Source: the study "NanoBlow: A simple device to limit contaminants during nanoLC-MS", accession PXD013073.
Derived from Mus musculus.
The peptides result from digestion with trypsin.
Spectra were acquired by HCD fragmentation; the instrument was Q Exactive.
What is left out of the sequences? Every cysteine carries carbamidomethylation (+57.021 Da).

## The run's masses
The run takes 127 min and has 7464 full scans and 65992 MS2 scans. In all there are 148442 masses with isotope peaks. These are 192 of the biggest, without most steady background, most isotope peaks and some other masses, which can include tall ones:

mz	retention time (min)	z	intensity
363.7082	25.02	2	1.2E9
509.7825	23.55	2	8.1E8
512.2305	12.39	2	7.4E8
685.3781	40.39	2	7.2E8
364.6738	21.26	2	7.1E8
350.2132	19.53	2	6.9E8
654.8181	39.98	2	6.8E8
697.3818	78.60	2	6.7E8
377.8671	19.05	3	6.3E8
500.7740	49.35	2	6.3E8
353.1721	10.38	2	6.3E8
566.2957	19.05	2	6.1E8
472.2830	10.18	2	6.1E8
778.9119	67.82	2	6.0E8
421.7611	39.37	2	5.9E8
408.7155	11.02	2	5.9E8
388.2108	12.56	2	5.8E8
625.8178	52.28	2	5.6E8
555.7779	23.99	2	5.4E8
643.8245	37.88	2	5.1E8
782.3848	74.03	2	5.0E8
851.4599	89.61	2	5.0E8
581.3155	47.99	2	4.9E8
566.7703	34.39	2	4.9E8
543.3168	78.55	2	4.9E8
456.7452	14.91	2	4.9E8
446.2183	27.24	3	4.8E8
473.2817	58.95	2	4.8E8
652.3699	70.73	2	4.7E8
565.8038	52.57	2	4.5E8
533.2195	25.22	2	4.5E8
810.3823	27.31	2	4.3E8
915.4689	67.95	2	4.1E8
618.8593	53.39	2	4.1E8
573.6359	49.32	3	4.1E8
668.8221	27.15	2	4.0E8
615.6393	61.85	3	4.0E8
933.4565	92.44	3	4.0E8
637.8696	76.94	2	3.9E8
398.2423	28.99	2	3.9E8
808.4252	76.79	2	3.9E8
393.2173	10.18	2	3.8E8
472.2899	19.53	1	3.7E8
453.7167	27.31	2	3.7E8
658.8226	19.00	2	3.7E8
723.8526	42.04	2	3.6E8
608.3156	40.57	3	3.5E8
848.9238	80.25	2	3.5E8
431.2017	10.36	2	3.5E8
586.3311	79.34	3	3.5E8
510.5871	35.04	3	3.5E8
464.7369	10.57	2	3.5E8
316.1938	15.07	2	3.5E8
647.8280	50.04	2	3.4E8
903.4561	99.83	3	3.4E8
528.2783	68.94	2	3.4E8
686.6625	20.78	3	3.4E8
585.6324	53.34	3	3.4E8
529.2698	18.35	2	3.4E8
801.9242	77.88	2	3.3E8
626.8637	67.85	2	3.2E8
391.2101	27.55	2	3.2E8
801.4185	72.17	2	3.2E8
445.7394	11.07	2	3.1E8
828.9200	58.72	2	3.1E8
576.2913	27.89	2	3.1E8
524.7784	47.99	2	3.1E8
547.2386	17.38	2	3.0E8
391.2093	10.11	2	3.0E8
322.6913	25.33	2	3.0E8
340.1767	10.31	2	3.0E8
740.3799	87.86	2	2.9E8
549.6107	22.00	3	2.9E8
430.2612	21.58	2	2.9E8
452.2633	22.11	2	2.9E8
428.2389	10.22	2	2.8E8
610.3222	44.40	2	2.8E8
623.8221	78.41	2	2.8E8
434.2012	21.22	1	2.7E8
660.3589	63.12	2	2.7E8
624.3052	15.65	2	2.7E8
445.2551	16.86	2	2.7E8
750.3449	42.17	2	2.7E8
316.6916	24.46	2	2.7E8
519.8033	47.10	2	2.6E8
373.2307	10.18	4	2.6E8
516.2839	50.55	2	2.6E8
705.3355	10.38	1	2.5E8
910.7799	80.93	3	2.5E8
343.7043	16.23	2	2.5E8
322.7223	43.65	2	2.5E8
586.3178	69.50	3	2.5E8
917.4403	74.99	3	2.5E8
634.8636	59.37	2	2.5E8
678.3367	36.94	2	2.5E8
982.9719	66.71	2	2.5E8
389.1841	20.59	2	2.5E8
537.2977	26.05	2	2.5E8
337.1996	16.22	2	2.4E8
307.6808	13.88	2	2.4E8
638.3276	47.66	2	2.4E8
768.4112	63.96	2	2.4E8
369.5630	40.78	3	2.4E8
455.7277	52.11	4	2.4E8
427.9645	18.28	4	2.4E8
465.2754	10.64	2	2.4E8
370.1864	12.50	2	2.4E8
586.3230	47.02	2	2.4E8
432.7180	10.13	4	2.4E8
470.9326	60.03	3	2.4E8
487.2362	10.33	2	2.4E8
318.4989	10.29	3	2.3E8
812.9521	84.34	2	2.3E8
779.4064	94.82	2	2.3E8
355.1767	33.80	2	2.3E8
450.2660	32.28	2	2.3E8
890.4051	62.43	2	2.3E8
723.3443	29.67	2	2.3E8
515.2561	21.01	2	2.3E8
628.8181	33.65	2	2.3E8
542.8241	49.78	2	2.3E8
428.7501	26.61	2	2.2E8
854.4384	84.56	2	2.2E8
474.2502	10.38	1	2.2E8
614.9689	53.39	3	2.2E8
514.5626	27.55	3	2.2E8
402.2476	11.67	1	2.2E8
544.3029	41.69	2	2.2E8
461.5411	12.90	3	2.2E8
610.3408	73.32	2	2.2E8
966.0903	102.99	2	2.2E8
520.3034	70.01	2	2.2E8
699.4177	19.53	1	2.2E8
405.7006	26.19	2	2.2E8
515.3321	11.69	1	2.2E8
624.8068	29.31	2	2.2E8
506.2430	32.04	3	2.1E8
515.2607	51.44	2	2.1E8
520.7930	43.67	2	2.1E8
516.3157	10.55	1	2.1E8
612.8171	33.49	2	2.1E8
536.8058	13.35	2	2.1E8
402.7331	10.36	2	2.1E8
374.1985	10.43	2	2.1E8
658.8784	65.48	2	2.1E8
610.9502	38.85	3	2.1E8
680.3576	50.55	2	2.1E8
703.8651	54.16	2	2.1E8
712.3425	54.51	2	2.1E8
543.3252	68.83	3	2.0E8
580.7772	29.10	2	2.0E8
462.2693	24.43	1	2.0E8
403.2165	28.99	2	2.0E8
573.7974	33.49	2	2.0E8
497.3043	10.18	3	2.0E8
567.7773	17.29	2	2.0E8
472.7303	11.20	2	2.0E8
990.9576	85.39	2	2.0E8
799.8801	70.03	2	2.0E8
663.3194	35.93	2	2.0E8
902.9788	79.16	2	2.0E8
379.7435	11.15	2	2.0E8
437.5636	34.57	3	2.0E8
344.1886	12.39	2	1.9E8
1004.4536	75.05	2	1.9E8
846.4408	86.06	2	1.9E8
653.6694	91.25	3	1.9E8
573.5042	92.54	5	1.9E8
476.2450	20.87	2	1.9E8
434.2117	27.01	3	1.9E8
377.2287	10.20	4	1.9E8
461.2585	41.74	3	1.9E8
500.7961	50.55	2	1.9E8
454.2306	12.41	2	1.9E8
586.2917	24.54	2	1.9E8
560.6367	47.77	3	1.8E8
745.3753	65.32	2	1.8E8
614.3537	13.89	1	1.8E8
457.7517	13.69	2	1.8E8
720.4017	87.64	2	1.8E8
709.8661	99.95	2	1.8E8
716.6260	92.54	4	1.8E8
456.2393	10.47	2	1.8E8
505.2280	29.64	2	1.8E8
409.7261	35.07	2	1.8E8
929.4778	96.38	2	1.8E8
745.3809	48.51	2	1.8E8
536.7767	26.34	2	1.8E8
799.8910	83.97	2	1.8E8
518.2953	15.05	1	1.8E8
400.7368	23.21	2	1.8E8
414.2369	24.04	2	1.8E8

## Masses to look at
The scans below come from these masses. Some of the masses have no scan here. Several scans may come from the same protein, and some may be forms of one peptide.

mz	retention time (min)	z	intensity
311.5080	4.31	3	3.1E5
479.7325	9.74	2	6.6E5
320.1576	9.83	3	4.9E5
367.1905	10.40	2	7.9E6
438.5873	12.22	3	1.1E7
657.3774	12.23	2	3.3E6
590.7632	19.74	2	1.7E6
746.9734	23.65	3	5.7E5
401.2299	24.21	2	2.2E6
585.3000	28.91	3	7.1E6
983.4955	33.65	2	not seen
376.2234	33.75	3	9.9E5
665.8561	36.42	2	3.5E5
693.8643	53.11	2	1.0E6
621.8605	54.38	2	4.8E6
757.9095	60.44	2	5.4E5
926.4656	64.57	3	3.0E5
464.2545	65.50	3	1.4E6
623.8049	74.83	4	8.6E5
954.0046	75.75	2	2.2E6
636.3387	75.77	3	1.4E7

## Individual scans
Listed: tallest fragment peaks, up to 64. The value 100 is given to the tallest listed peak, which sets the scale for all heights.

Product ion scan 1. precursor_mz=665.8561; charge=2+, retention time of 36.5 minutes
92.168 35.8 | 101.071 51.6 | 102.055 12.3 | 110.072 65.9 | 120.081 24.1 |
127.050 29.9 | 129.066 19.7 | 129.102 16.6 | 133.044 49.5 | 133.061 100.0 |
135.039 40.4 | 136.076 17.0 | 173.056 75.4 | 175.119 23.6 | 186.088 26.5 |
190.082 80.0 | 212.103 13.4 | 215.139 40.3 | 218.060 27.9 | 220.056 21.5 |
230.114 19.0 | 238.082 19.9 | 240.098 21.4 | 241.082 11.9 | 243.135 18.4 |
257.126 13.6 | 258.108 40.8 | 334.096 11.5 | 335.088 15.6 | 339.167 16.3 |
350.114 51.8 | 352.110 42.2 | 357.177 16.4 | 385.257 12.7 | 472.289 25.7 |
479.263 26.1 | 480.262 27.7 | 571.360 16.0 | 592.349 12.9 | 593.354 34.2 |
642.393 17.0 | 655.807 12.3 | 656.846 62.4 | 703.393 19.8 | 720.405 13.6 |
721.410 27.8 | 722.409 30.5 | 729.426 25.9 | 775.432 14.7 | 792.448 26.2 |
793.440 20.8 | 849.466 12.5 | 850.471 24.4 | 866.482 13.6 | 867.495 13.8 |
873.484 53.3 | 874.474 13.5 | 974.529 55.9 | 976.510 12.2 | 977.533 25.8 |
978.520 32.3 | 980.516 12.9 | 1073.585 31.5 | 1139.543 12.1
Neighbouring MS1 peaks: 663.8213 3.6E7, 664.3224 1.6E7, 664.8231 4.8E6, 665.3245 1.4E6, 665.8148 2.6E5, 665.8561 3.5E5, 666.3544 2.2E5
Peptide: QEVTGSSAVSPIR - 0.99
Source protein: Connector enhancer of kinase suppressor of ras 2 (Cnksr2, Q80YA9)
Peak annotations: 656.846 (precursor-H2O²⁺); 974.529 (y10); 873.484 (y9); 101.071 (a1); 258.108 (b2); 729.426 (y7); 472.289 (y4); 175.119 (y1); 240.098 (b2-H2O); 230.114 (a2); 642.393 (y6); 357.177 (b3); 339.167 (b3-H2O); 571.360 (y5); 385.257 (y3); 102.055 (immonium E); 241.082 (b2-NH3)

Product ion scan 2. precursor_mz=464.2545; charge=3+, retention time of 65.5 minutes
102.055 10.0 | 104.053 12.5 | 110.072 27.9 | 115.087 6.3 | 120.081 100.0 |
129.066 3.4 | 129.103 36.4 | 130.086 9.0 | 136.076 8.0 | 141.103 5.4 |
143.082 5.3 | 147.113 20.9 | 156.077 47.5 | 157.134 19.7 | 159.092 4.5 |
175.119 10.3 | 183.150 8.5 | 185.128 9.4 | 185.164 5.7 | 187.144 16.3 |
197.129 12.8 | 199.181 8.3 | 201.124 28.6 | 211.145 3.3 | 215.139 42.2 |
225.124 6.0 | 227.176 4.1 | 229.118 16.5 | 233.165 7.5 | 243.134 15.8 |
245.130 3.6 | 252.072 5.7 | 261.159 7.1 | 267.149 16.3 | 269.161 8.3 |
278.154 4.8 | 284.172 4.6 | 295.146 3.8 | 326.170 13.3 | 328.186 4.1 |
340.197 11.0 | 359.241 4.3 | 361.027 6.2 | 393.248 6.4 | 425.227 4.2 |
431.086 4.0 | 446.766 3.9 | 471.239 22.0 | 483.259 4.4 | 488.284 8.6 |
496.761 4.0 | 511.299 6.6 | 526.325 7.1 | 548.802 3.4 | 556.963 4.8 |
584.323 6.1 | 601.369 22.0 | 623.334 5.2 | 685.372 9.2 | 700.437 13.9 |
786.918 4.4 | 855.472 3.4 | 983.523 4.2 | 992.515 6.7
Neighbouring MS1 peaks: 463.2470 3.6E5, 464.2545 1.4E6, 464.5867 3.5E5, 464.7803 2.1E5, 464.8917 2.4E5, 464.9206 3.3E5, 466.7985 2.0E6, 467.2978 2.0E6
Peptide: FFLEETLVQHK - 0.99
Source protein: Opioid growth factor receptor (Ogfr, Q99PG2)
Peak annotations: 120.081 (immonium F); 129.103 (y1-H2O); 110.072 (immonium H); 147.113 (y1); 267.149 (a2); 102.055 (immonium E); 130.086 (y1-NH3); 511.299 (y4); 284.172 (y2); 483.259 (y8-H2O²⁺); 983.523 (y8); 295.146 (b2); 548.802 (y9²⁺)
Probable second peptide in the scan: DLVIEALR, charge 2, m/z 464.78; its peaks: 175.119 (y1); 229.118 (b2); 328.186 (b3); 359.241 (y3); 488.284 (y4); 601.369 (y5); 700.437 (y6)

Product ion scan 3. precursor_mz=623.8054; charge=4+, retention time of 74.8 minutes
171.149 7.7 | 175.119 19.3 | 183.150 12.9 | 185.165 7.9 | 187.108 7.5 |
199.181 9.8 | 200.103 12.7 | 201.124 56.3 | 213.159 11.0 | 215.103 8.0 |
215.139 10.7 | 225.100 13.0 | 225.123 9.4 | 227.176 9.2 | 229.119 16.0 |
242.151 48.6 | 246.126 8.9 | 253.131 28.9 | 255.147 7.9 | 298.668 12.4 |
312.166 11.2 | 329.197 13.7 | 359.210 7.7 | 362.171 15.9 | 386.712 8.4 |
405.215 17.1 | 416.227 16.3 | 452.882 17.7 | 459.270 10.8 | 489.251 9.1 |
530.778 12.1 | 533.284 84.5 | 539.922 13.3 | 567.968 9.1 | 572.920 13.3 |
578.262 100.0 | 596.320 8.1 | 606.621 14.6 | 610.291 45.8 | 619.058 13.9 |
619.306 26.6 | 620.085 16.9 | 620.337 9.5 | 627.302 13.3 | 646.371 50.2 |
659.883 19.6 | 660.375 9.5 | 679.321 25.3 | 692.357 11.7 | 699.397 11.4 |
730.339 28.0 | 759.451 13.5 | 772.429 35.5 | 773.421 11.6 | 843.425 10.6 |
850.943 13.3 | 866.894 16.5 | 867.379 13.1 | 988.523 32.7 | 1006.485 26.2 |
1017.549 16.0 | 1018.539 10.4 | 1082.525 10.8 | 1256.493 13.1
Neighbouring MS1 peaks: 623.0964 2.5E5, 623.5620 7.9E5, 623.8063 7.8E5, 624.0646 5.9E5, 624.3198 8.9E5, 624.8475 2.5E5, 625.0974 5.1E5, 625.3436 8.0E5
Peptide: HSEDTADRPPLHFNDLLGFGPR isolated at M+1 - 0.30; alternatively HSEDTADRPPLHFN(+0.98)DLLGFGPR - 0.05
Source protein: Cytochrome P450 (Cyp2d22, Q9JKY7), if the peptide is right
Peak annotations for the leading candidate: 578.262 (b15³⁺); 533.284 (y5); 646.371 (y6); 610.291 (b11²⁺); 988.523 (y9); 619.306 (precursor-NH3⁴⁺); 175.119 (y1); 452.882 (b12³⁺); 866.894 (b15²⁺); 619.058 (precursor-H2O⁴⁺); 329.197 (y3); 759.451 (y7); 539.922 (b14³⁺); 225.100 (b2); 312.166 (y3-NH3); 255.147 (y2-NH3)

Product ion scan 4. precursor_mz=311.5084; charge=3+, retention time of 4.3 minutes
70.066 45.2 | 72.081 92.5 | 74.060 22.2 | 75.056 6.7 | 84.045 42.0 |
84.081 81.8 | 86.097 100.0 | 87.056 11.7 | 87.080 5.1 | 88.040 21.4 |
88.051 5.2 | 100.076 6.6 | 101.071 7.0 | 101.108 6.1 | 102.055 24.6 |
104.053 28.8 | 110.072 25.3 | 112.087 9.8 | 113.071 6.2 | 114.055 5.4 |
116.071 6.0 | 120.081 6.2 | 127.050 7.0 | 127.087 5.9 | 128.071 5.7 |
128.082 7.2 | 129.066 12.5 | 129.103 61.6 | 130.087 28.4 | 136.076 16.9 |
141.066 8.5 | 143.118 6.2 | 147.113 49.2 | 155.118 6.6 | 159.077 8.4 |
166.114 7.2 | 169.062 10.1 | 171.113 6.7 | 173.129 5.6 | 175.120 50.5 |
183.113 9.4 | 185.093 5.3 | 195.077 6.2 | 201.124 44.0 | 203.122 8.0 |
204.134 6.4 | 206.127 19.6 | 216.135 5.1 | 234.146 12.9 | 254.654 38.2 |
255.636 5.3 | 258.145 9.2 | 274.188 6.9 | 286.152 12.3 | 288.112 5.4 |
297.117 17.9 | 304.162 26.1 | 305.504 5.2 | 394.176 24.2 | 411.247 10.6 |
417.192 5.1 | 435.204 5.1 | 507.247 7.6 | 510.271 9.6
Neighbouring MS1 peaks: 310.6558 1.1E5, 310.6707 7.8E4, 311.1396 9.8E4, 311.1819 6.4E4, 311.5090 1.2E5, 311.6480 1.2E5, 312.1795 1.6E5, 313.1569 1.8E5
Peptide: VKPTSDASK - 0.60
Source protein: Microtubule-associated protein 6 (Map6, Q7TSJ2), if the peptide is right
Peak annotations: 72.081 (immonium V); 84.081 (immonium K-NH3); 129.103 (y1-H2O); 147.113 (y1); 70.066 (immonium P); 130.087 (y1-NH3); 74.060 (y1²⁺); 88.040 (immonium D); 234.146 (y2); 507.247 (y5); 101.108 (immonium K); 305.504 (precursor-H2O³⁺); 216.135 (y2-H2O)

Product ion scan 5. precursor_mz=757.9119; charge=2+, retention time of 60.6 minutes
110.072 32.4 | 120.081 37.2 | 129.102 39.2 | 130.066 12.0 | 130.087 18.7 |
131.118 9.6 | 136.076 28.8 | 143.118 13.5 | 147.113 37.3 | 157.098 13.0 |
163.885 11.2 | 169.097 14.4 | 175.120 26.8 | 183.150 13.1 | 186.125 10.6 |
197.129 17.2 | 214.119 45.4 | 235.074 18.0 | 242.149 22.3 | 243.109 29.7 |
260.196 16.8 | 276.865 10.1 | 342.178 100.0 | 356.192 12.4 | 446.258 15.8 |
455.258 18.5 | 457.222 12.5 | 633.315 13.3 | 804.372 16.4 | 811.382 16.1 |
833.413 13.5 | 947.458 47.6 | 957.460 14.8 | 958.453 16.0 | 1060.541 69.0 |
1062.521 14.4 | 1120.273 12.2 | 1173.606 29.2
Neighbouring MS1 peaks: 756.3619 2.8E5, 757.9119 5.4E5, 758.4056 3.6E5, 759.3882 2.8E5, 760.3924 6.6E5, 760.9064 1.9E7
Peptide: VNQIINNCIDALK - 0.99
Source protein: Protein ELFN1 (Elfn1, Q8C8T7) (or a close relative)
Peak annotations: 342.178 (b3); 1060.541 (y9); 947.458 (y8); 214.119 (b2); 129.102 (y1-H2O); 147.113 (y1); 243.109 (int. NQ); 1173.606 (y10); 242.149 (int. QI); 130.087 (y1-NH3); 455.258 (b4); 260.196 (y2); 446.258 (y4); 833.413 (y7); 356.192 (int. NQI); 186.125 (a2)

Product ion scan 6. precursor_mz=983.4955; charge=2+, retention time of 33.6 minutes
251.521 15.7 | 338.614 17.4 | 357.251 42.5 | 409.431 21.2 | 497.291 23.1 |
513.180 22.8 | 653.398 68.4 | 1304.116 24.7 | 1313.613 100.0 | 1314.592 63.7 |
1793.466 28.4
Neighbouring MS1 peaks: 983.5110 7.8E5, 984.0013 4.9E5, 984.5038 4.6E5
Peptide: RKPDQTLDEDDPGAAPLK - 0.60
Source protein: Basigin (Bsg, P18572), if the peptide is right
Peak annotations: 1313.613 (b11); 653.398 (y7); 357.251 (y3); 497.291 (b4)

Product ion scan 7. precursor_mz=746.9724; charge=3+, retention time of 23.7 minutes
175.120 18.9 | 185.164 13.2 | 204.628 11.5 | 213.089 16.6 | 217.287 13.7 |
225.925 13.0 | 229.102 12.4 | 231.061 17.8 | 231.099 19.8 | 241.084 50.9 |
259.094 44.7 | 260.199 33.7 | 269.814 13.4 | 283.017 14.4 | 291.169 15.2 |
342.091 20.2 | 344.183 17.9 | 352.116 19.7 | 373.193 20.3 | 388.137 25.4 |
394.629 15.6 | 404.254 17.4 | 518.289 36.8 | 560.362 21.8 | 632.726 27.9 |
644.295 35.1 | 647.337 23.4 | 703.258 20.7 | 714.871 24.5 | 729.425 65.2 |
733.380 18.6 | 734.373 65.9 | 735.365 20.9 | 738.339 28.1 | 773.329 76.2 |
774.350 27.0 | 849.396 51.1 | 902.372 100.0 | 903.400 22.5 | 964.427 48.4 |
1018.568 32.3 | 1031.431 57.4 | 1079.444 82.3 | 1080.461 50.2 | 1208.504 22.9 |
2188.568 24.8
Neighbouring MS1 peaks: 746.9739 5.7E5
Peptide: KGAEEEEEEEDDDSEEEIK - 0.99
Source protein: Dematin (Dmtn, Q9WV69)
Peak annotations: 902.372 (b8); 1079.444 (y9); 773.329 (b7); 734.373 (y6); 1031.431 (b9); 849.396 (y7); 964.427 (y8); 518.289 (y4); 644.295 (b6); 260.199 (y2); 388.137 (int. EEE); 647.337 (y5); 1208.504 (y10)

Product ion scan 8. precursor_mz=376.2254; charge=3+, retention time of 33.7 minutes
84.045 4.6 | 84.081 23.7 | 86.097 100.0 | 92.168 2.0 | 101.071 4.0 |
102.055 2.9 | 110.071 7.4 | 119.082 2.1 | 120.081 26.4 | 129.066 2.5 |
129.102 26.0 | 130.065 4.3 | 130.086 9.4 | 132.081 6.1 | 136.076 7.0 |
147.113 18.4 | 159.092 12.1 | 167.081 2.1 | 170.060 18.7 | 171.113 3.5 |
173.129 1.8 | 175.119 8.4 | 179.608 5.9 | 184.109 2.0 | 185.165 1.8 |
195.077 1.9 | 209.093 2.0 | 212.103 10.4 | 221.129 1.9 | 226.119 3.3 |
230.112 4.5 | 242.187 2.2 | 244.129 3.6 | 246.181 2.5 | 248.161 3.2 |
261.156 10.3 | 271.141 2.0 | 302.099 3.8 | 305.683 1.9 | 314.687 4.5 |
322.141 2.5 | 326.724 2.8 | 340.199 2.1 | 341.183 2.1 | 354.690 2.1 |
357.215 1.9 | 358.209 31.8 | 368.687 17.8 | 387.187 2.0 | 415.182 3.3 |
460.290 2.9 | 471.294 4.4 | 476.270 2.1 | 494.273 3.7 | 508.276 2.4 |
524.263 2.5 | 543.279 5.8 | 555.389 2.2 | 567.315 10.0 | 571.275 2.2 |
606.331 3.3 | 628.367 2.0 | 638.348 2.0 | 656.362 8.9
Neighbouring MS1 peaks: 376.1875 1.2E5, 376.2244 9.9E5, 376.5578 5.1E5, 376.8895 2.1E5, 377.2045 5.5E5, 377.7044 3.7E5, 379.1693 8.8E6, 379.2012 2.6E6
Peptide: LKDEGLLPNK - 0.99
Source protein: Leucine carboxyl methyltransferase 1 (Lcmt1, A2RTH5)
Peak annotations: 86.097 (immonium L/I); 358.209 (y3); 129.102 (y1-H2O); 84.081 (immonium K-NH3); 147.113 (y1); 212.103 (int. PN); 261.156 (y2); 130.086 (y1-NH3); 656.362 (b6); 179.608 (y3²⁺); 543.279 (b5); 84.045 (immonium E-H2O); 471.294 (y4); 302.099 (int. DEG); 244.129 (y2-NH3); 171.113 (int. GL); 415.182 (int. DEGL); 102.055 (immonium E); 242.187 (b2); 340.199 (y3-H2O); 341.183 (y3-NH3); 638.348 (b6-H2O); 628.367 (a6); 184.109 (int. PN-CO); 357.215 (b3)

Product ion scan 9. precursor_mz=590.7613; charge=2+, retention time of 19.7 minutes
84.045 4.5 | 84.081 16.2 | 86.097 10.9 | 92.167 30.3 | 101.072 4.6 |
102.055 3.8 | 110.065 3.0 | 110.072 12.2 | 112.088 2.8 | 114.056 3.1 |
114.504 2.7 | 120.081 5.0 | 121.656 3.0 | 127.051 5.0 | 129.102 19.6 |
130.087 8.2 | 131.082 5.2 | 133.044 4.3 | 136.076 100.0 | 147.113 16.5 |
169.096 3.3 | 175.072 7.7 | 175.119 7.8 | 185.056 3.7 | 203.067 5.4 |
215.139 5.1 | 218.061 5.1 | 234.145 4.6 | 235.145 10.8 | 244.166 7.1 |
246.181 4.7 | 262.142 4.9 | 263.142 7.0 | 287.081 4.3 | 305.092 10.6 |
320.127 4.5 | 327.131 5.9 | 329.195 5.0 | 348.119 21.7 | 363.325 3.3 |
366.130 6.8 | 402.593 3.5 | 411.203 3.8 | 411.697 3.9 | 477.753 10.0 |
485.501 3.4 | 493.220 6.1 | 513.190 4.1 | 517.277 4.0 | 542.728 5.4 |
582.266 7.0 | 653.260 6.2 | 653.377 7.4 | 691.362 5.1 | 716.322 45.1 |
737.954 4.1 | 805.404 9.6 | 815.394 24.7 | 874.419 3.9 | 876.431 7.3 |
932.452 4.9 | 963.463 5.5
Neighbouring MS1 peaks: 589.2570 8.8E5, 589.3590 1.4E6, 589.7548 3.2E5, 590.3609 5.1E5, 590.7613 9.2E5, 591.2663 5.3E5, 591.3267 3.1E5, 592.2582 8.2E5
Peptide: CGSANVVSCAR - 0.90
Source protein: Integrin beta-8 (Itgb8, Q0VBD0)
Peak annotations: 305.092 (b3); 805.404 (y7); 175.119 (y1); 876.431 (y8); 493.220 (y4); 963.463 (y9); 691.362 (y6); 218.061 (b2); 133.044 (a1); 287.081 (b3-H2O); 112.088 (immonium R-NH3)

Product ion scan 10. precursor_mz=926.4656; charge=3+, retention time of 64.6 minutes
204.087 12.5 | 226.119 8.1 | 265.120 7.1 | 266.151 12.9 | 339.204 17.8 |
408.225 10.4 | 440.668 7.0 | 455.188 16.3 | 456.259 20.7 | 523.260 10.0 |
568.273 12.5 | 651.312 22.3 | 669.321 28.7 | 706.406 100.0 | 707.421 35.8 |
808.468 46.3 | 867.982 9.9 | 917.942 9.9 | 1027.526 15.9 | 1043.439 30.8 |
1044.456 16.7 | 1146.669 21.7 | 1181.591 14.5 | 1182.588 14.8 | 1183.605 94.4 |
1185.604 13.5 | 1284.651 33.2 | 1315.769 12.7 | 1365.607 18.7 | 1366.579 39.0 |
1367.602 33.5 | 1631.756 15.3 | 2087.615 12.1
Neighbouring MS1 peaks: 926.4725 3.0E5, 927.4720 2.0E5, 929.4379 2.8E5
Peptide: YSEATEHPGAPPQ(+0.98)PPAPLQPALAPPSR - 0.55
Source protein: Microtubule-associated protein 6 (Map6, Q7TSJ2), if the peptide is right
Peak annotations: 706.406 (y14²⁺); 808.468 (y8); 1366.579 (b13); 1043.439 (b10); 1146.669 (y11); 456.259 (y4); 339.204 (int. PLQ); 1631.756 (b16); 266.151 (int. APP); 867.982 (y17²⁺); 226.119 (int. PGA)

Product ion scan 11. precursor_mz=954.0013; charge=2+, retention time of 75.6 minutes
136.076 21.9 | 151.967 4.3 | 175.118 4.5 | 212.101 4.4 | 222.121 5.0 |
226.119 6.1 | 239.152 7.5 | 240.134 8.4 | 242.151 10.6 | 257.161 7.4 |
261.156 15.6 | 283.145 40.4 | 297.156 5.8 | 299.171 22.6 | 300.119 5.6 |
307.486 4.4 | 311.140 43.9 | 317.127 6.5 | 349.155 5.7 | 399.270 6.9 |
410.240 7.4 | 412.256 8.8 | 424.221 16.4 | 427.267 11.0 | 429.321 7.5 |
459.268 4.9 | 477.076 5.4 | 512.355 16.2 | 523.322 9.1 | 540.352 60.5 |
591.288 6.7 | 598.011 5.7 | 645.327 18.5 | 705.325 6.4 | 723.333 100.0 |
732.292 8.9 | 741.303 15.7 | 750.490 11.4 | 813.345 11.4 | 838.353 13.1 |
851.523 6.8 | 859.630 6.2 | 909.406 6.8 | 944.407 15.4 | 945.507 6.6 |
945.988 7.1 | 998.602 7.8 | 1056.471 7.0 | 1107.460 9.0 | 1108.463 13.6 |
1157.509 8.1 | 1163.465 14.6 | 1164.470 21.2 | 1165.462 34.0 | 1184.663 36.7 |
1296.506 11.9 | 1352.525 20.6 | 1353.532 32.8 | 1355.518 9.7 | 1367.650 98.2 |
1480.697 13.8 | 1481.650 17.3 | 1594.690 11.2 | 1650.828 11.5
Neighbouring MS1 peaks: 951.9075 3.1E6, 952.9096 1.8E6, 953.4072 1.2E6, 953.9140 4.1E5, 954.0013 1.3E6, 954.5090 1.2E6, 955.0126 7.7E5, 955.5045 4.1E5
Peptide: KQGLLPLTFADPSDYNK - 0.99
Source protein: Aconitate hydratase, mitochondrial (Aco2, Q99KI0)
Peak annotations: 723.333 (y6); 1367.650 (y12); 540.352 (b5); 1184.663 (b11); 299.171 (int. QGL); 136.076 (immonium Y); 645.327 (int. PLTFAD); 424.221 (y3); 512.355 (a5); 261.156 (y2); 838.353 (y7); 1650.828 (y15); 750.490 (b7); 427.267 (b4); 523.322 (b5-NH3); 412.256 (int. QGLL); 240.134 (b2-NH3); 1157.509 (y10); 998.602 (b9); 239.152 (b2-H2O); 257.161 (b2); 410.240 (b4-NH3); 1056.471 (y9); 399.270 (a4); 909.406 (y8); 705.325 (y6-H2O); 297.156 (b3-NH3); 300.119 (int. DPS)

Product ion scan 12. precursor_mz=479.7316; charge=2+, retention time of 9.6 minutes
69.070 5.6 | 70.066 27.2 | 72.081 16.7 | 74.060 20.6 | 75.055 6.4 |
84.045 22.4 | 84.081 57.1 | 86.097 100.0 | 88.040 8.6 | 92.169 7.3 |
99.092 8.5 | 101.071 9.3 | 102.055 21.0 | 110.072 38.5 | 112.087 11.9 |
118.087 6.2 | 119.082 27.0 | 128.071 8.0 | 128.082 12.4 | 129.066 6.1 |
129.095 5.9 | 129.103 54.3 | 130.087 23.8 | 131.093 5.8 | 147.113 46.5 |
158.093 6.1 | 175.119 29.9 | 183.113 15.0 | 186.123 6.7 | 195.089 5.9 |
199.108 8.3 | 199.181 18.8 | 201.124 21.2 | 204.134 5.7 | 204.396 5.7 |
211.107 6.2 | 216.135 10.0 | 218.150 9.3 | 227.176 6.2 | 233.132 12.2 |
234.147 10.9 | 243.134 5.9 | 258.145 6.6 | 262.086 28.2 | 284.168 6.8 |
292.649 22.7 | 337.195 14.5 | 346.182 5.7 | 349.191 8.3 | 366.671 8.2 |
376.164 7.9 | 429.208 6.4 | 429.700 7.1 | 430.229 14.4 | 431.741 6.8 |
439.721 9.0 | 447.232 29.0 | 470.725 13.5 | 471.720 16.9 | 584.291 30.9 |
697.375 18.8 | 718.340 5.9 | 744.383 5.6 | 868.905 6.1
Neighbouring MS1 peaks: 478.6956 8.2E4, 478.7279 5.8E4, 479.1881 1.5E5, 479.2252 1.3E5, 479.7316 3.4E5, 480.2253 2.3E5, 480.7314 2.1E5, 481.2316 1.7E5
Peptide: TCIHTNGR - 0.99
Source protein: Cathepsin B (Ctsb, P10605)
Peak annotations: 86.097 (immonium L/I); 110.072 (immonium H); 584.291 (y5); 175.119 (y1); 447.232 (y4); 262.086 (b2); 292.649 (y5²⁺); 74.060 (a1); 697.375 (y6); 470.725 (precursor-H2O²⁺); 112.087 (immonium R-NH3); 349.191 (y6²⁺); 429.208 (y7²⁺); 158.093 (y1-NH3); 346.182 (y3)

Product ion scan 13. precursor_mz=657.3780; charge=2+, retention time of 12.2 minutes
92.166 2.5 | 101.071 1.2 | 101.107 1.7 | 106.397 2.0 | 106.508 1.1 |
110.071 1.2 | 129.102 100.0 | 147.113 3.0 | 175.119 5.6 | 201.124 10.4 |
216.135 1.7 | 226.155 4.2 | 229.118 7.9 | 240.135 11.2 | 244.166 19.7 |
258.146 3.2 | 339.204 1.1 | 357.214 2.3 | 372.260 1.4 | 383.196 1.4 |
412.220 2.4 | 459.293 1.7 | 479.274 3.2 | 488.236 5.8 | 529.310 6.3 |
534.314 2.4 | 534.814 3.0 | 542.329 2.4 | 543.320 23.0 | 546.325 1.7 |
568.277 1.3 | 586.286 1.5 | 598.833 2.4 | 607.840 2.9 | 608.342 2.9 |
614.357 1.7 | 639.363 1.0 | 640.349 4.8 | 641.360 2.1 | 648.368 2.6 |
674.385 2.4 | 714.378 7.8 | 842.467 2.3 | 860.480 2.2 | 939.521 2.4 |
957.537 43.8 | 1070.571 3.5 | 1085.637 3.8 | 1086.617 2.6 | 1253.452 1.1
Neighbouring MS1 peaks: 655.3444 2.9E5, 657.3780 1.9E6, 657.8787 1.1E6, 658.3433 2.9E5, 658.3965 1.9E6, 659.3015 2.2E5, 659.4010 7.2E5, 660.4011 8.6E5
Peptide: VEKPSVQSSKPK - 0.99
Source protein: Microtubule-associated protein 6 (Map6, Q7TSJ2)
Peak annotations: 129.102 (y1-H2O); 957.537 (y9); 543.320 (y10²⁺); 244.166 (y2); 240.135 (int. EK-H2O); 201.124 (a2); 229.118 (b2); 226.155 (y2-H2O); 1085.637 (y10); 479.274 (y9²⁺); 258.146 (int. EK); 534.814 (y10-H2O²⁺ M+1); 147.113 (y1); 608.342 (y11²⁺ M+1); 607.840 (y11²⁺); 648.368 (precursor-H2O²⁺); 598.833 (y11-H2O²⁺); 674.385 (y6); 412.220 (int. PSVQ); 939.521 (y9-H2O); 534.314 (y10-H2O²⁺); 842.467 (y8-H2O); 357.214 (b3); 860.480 (y8); 546.325 (y5); 101.107 (immonium K); 459.293 (y4); 216.135 (int. SK); 586.286 (int. PSVQSS); 372.260 (y3); 101.071 (immonium Q); 339.204 (b3-H2O)

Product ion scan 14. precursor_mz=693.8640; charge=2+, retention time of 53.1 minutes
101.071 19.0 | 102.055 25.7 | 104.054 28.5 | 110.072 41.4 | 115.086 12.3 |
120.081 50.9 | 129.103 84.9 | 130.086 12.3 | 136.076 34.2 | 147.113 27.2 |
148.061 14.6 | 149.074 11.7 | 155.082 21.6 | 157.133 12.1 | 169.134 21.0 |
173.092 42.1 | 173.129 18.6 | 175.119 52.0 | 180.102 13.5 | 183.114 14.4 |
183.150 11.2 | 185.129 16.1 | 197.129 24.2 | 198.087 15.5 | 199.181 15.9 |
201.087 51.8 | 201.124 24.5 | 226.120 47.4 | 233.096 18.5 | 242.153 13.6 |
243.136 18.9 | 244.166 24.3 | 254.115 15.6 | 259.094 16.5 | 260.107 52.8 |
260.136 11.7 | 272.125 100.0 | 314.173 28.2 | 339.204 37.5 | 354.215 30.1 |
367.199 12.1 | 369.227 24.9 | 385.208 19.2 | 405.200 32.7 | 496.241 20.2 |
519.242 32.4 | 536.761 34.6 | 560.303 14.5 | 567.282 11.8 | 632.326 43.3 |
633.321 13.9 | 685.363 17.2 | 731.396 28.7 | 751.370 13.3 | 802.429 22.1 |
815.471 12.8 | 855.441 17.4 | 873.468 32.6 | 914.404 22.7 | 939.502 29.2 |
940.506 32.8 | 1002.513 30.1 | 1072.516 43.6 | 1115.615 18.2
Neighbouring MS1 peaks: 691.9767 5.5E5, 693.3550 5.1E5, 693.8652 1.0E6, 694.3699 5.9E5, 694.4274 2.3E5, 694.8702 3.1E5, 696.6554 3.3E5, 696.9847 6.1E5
Peptide: EAALEAAVLNKEE - 0.99
Source protein: Constitutive coactivator of PPAR-gamma-like protein 1 (FAM120A, Q6A0A9)
Peak annotations: 272.125 (b3); 201.087 (b2); 632.326 (y5); 173.092 (a2); 405.200 (y3); 873.468 (y8); 519.242 (y4); 1002.513 (y9); 731.396 (y6); 314.173 (int. ALE); 102.055 (a1); 802.429 (y7); 496.241 (b5-H2O); 385.208 (b4); 259.094 (y2-H2O); 254.115 (b3-H2O); 148.061 (y1); 242.153 (int. AAV); 367.199 (b4-H2O); 567.282 (b6-H2O)

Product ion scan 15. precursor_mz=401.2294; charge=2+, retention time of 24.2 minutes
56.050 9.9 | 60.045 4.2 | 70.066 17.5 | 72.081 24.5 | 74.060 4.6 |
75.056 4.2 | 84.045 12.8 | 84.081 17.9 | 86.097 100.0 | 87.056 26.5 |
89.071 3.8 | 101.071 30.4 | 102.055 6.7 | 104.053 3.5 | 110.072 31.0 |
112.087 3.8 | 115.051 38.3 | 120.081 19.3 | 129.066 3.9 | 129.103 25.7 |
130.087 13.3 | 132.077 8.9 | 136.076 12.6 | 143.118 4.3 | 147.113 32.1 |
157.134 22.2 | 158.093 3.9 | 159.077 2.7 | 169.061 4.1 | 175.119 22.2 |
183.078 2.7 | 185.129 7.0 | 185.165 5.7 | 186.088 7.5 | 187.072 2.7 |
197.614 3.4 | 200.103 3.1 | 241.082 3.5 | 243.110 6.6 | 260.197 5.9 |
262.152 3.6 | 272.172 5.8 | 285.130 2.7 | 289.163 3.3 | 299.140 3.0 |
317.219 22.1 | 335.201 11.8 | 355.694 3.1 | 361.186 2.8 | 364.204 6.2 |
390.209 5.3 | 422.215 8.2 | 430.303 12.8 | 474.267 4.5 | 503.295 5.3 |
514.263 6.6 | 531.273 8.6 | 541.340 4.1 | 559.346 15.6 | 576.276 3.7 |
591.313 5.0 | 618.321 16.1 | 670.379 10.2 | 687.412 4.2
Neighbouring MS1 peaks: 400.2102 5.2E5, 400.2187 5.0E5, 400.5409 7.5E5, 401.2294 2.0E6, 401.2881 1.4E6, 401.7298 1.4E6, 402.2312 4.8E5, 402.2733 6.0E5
Peptide: GGQELGLK - 0.99
Source protein: Leucine carboxyl methyltransferase 1 (Lcmt1, A2RTH5)
Peak annotations: 86.097 (immonium L/I); 115.051 (b2); 147.113 (y1); 101.071 (immonium Q); 87.056 (a2); 129.103 (y1-H2O); 317.219 (y3); 84.081 (immonium K-NH3); 559.346 (y5); 130.087 (y1-NH3); 84.045 (immonium E-H2O); 430.303 (y4); 335.201 (y6-H2O²⁺); 670.379 (y6-NH3); 186.088 (int. GQ); 102.055 (immonium E); 243.110 (b3); 364.204 (y7-NH3²⁺); 260.197 (y2); 687.412 (y6); 541.340 (y5-H2O); 158.093 (int. GQ-CO)

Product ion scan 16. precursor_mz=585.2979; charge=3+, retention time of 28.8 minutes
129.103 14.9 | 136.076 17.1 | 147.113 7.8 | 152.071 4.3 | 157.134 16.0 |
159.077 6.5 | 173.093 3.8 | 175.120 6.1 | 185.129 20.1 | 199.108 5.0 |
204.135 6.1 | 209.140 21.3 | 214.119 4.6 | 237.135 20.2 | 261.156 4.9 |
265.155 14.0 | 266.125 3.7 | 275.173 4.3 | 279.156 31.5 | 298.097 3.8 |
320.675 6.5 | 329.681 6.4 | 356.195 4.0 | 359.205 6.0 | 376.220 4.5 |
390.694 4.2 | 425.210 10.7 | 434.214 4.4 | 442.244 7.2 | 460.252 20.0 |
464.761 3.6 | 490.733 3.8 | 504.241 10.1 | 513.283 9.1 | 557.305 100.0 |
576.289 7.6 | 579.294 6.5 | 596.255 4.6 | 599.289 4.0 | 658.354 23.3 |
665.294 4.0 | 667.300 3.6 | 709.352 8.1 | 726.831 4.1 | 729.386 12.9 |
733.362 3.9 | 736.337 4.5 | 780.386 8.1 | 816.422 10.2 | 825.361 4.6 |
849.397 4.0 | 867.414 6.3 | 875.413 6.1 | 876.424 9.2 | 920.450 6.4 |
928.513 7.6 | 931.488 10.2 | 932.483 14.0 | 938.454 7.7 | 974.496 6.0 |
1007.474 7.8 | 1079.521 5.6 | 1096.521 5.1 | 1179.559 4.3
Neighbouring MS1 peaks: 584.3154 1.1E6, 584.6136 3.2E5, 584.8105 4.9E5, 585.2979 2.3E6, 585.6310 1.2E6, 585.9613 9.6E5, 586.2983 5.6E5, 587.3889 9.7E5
Peptide: LAVCHQASASATPTSRP - 0.99
Source protein: Mitochondrial glutamate carrier 2 (Slc25a18, Q9DB41)
Peak annotations: 557.305 (y5); 279.156 (y5²⁺); 658.354 (y6); 185.129 (b2); 460.252 (y4); 157.134 (a2); 729.386 (y7); 425.210 (b8-H2O²⁺); 816.422 (y8); 504.241 (b10-H2O²⁺); 780.386 (b7); 709.352 (b6); 1007.474 (b10-H2O); 938.454 (b9); 442.244 (y4-H2O); 579.294 (precursor-H2O³⁺); 320.675 (y6-H2O²⁺); 159.077 (int. AS); 329.681 (y6²⁺); 920.450 (b9-H2O); 867.414 (b8); 359.205 (y3); 974.496 (y10); 1096.521 (b11); 199.108 (int. TP); 434.214 (b8²⁺); 1179.559 (b12-H2O); 390.694 (b7²⁺); 726.831 (y14-H2O²⁺); 599.289 (b12²⁺); 356.195 (y7-H2O²⁺); 298.097 (int. CH); 173.093 (int. AT); 266.125 (int. HQ)

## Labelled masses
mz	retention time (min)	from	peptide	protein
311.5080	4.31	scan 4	VKPTSDASK (uncertain)	Map6, if the peptide is right
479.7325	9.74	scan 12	TCIHTNGR	Ctsb
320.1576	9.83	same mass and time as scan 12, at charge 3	TCIHTNGR	Ctsb
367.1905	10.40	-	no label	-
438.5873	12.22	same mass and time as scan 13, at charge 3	VEKPSVQSSKPK	Map6
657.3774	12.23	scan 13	VEKPSVQSSKPK	Map6
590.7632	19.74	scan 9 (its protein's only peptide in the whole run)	CGSANVVSCAR	Itgb8 (rests on one peptide)
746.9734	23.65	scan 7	KGAEEEEEEEDDDSEEEIK	Dmtn
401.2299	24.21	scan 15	GGQELGLK	Lcmt1
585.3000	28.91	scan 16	LAVCHQASASATPTSRP	Slc25a18
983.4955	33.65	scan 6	RKPDQTLDEDDPGAAPLK (uncertain)	Bsg, if the peptide is right
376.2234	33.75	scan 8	LKDEGLLPNK	Lcmt1
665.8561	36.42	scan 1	QEVTGSSAVSPIR	Cnksr2
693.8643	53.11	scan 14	EAALEAAVLNKEE	FAM120A
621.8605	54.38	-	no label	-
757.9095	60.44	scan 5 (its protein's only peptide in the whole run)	VNQIINNCIDALK	Elfn1 (or a close relative) (rests on one peptide)
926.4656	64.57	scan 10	YSEATEHPGAPPQ(+0.98)PPAPLQPALAPPSR (uncertain)	Map6, if the peptide is right
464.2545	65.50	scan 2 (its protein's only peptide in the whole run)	FFLEETLVQHK	Ogfr (rests on one peptide)
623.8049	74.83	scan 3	HSEDTADRPPLHFNDLLGFGPR isolated at M+1 (only a guess)	Cyp2d22, if the peptide is right
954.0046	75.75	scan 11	KQGLLPLTFADPSDYNK	Aco2
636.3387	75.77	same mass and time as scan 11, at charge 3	KQGLLPLTFADPSDYNK	Aco2

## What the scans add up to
- Scans 8 and 15: 2 peptides of Leucine carboxyl methyltransferase 1 (Lcmt1, A2RTH5). These scans cover residues 106-115 and 321-328 of its 332 residues.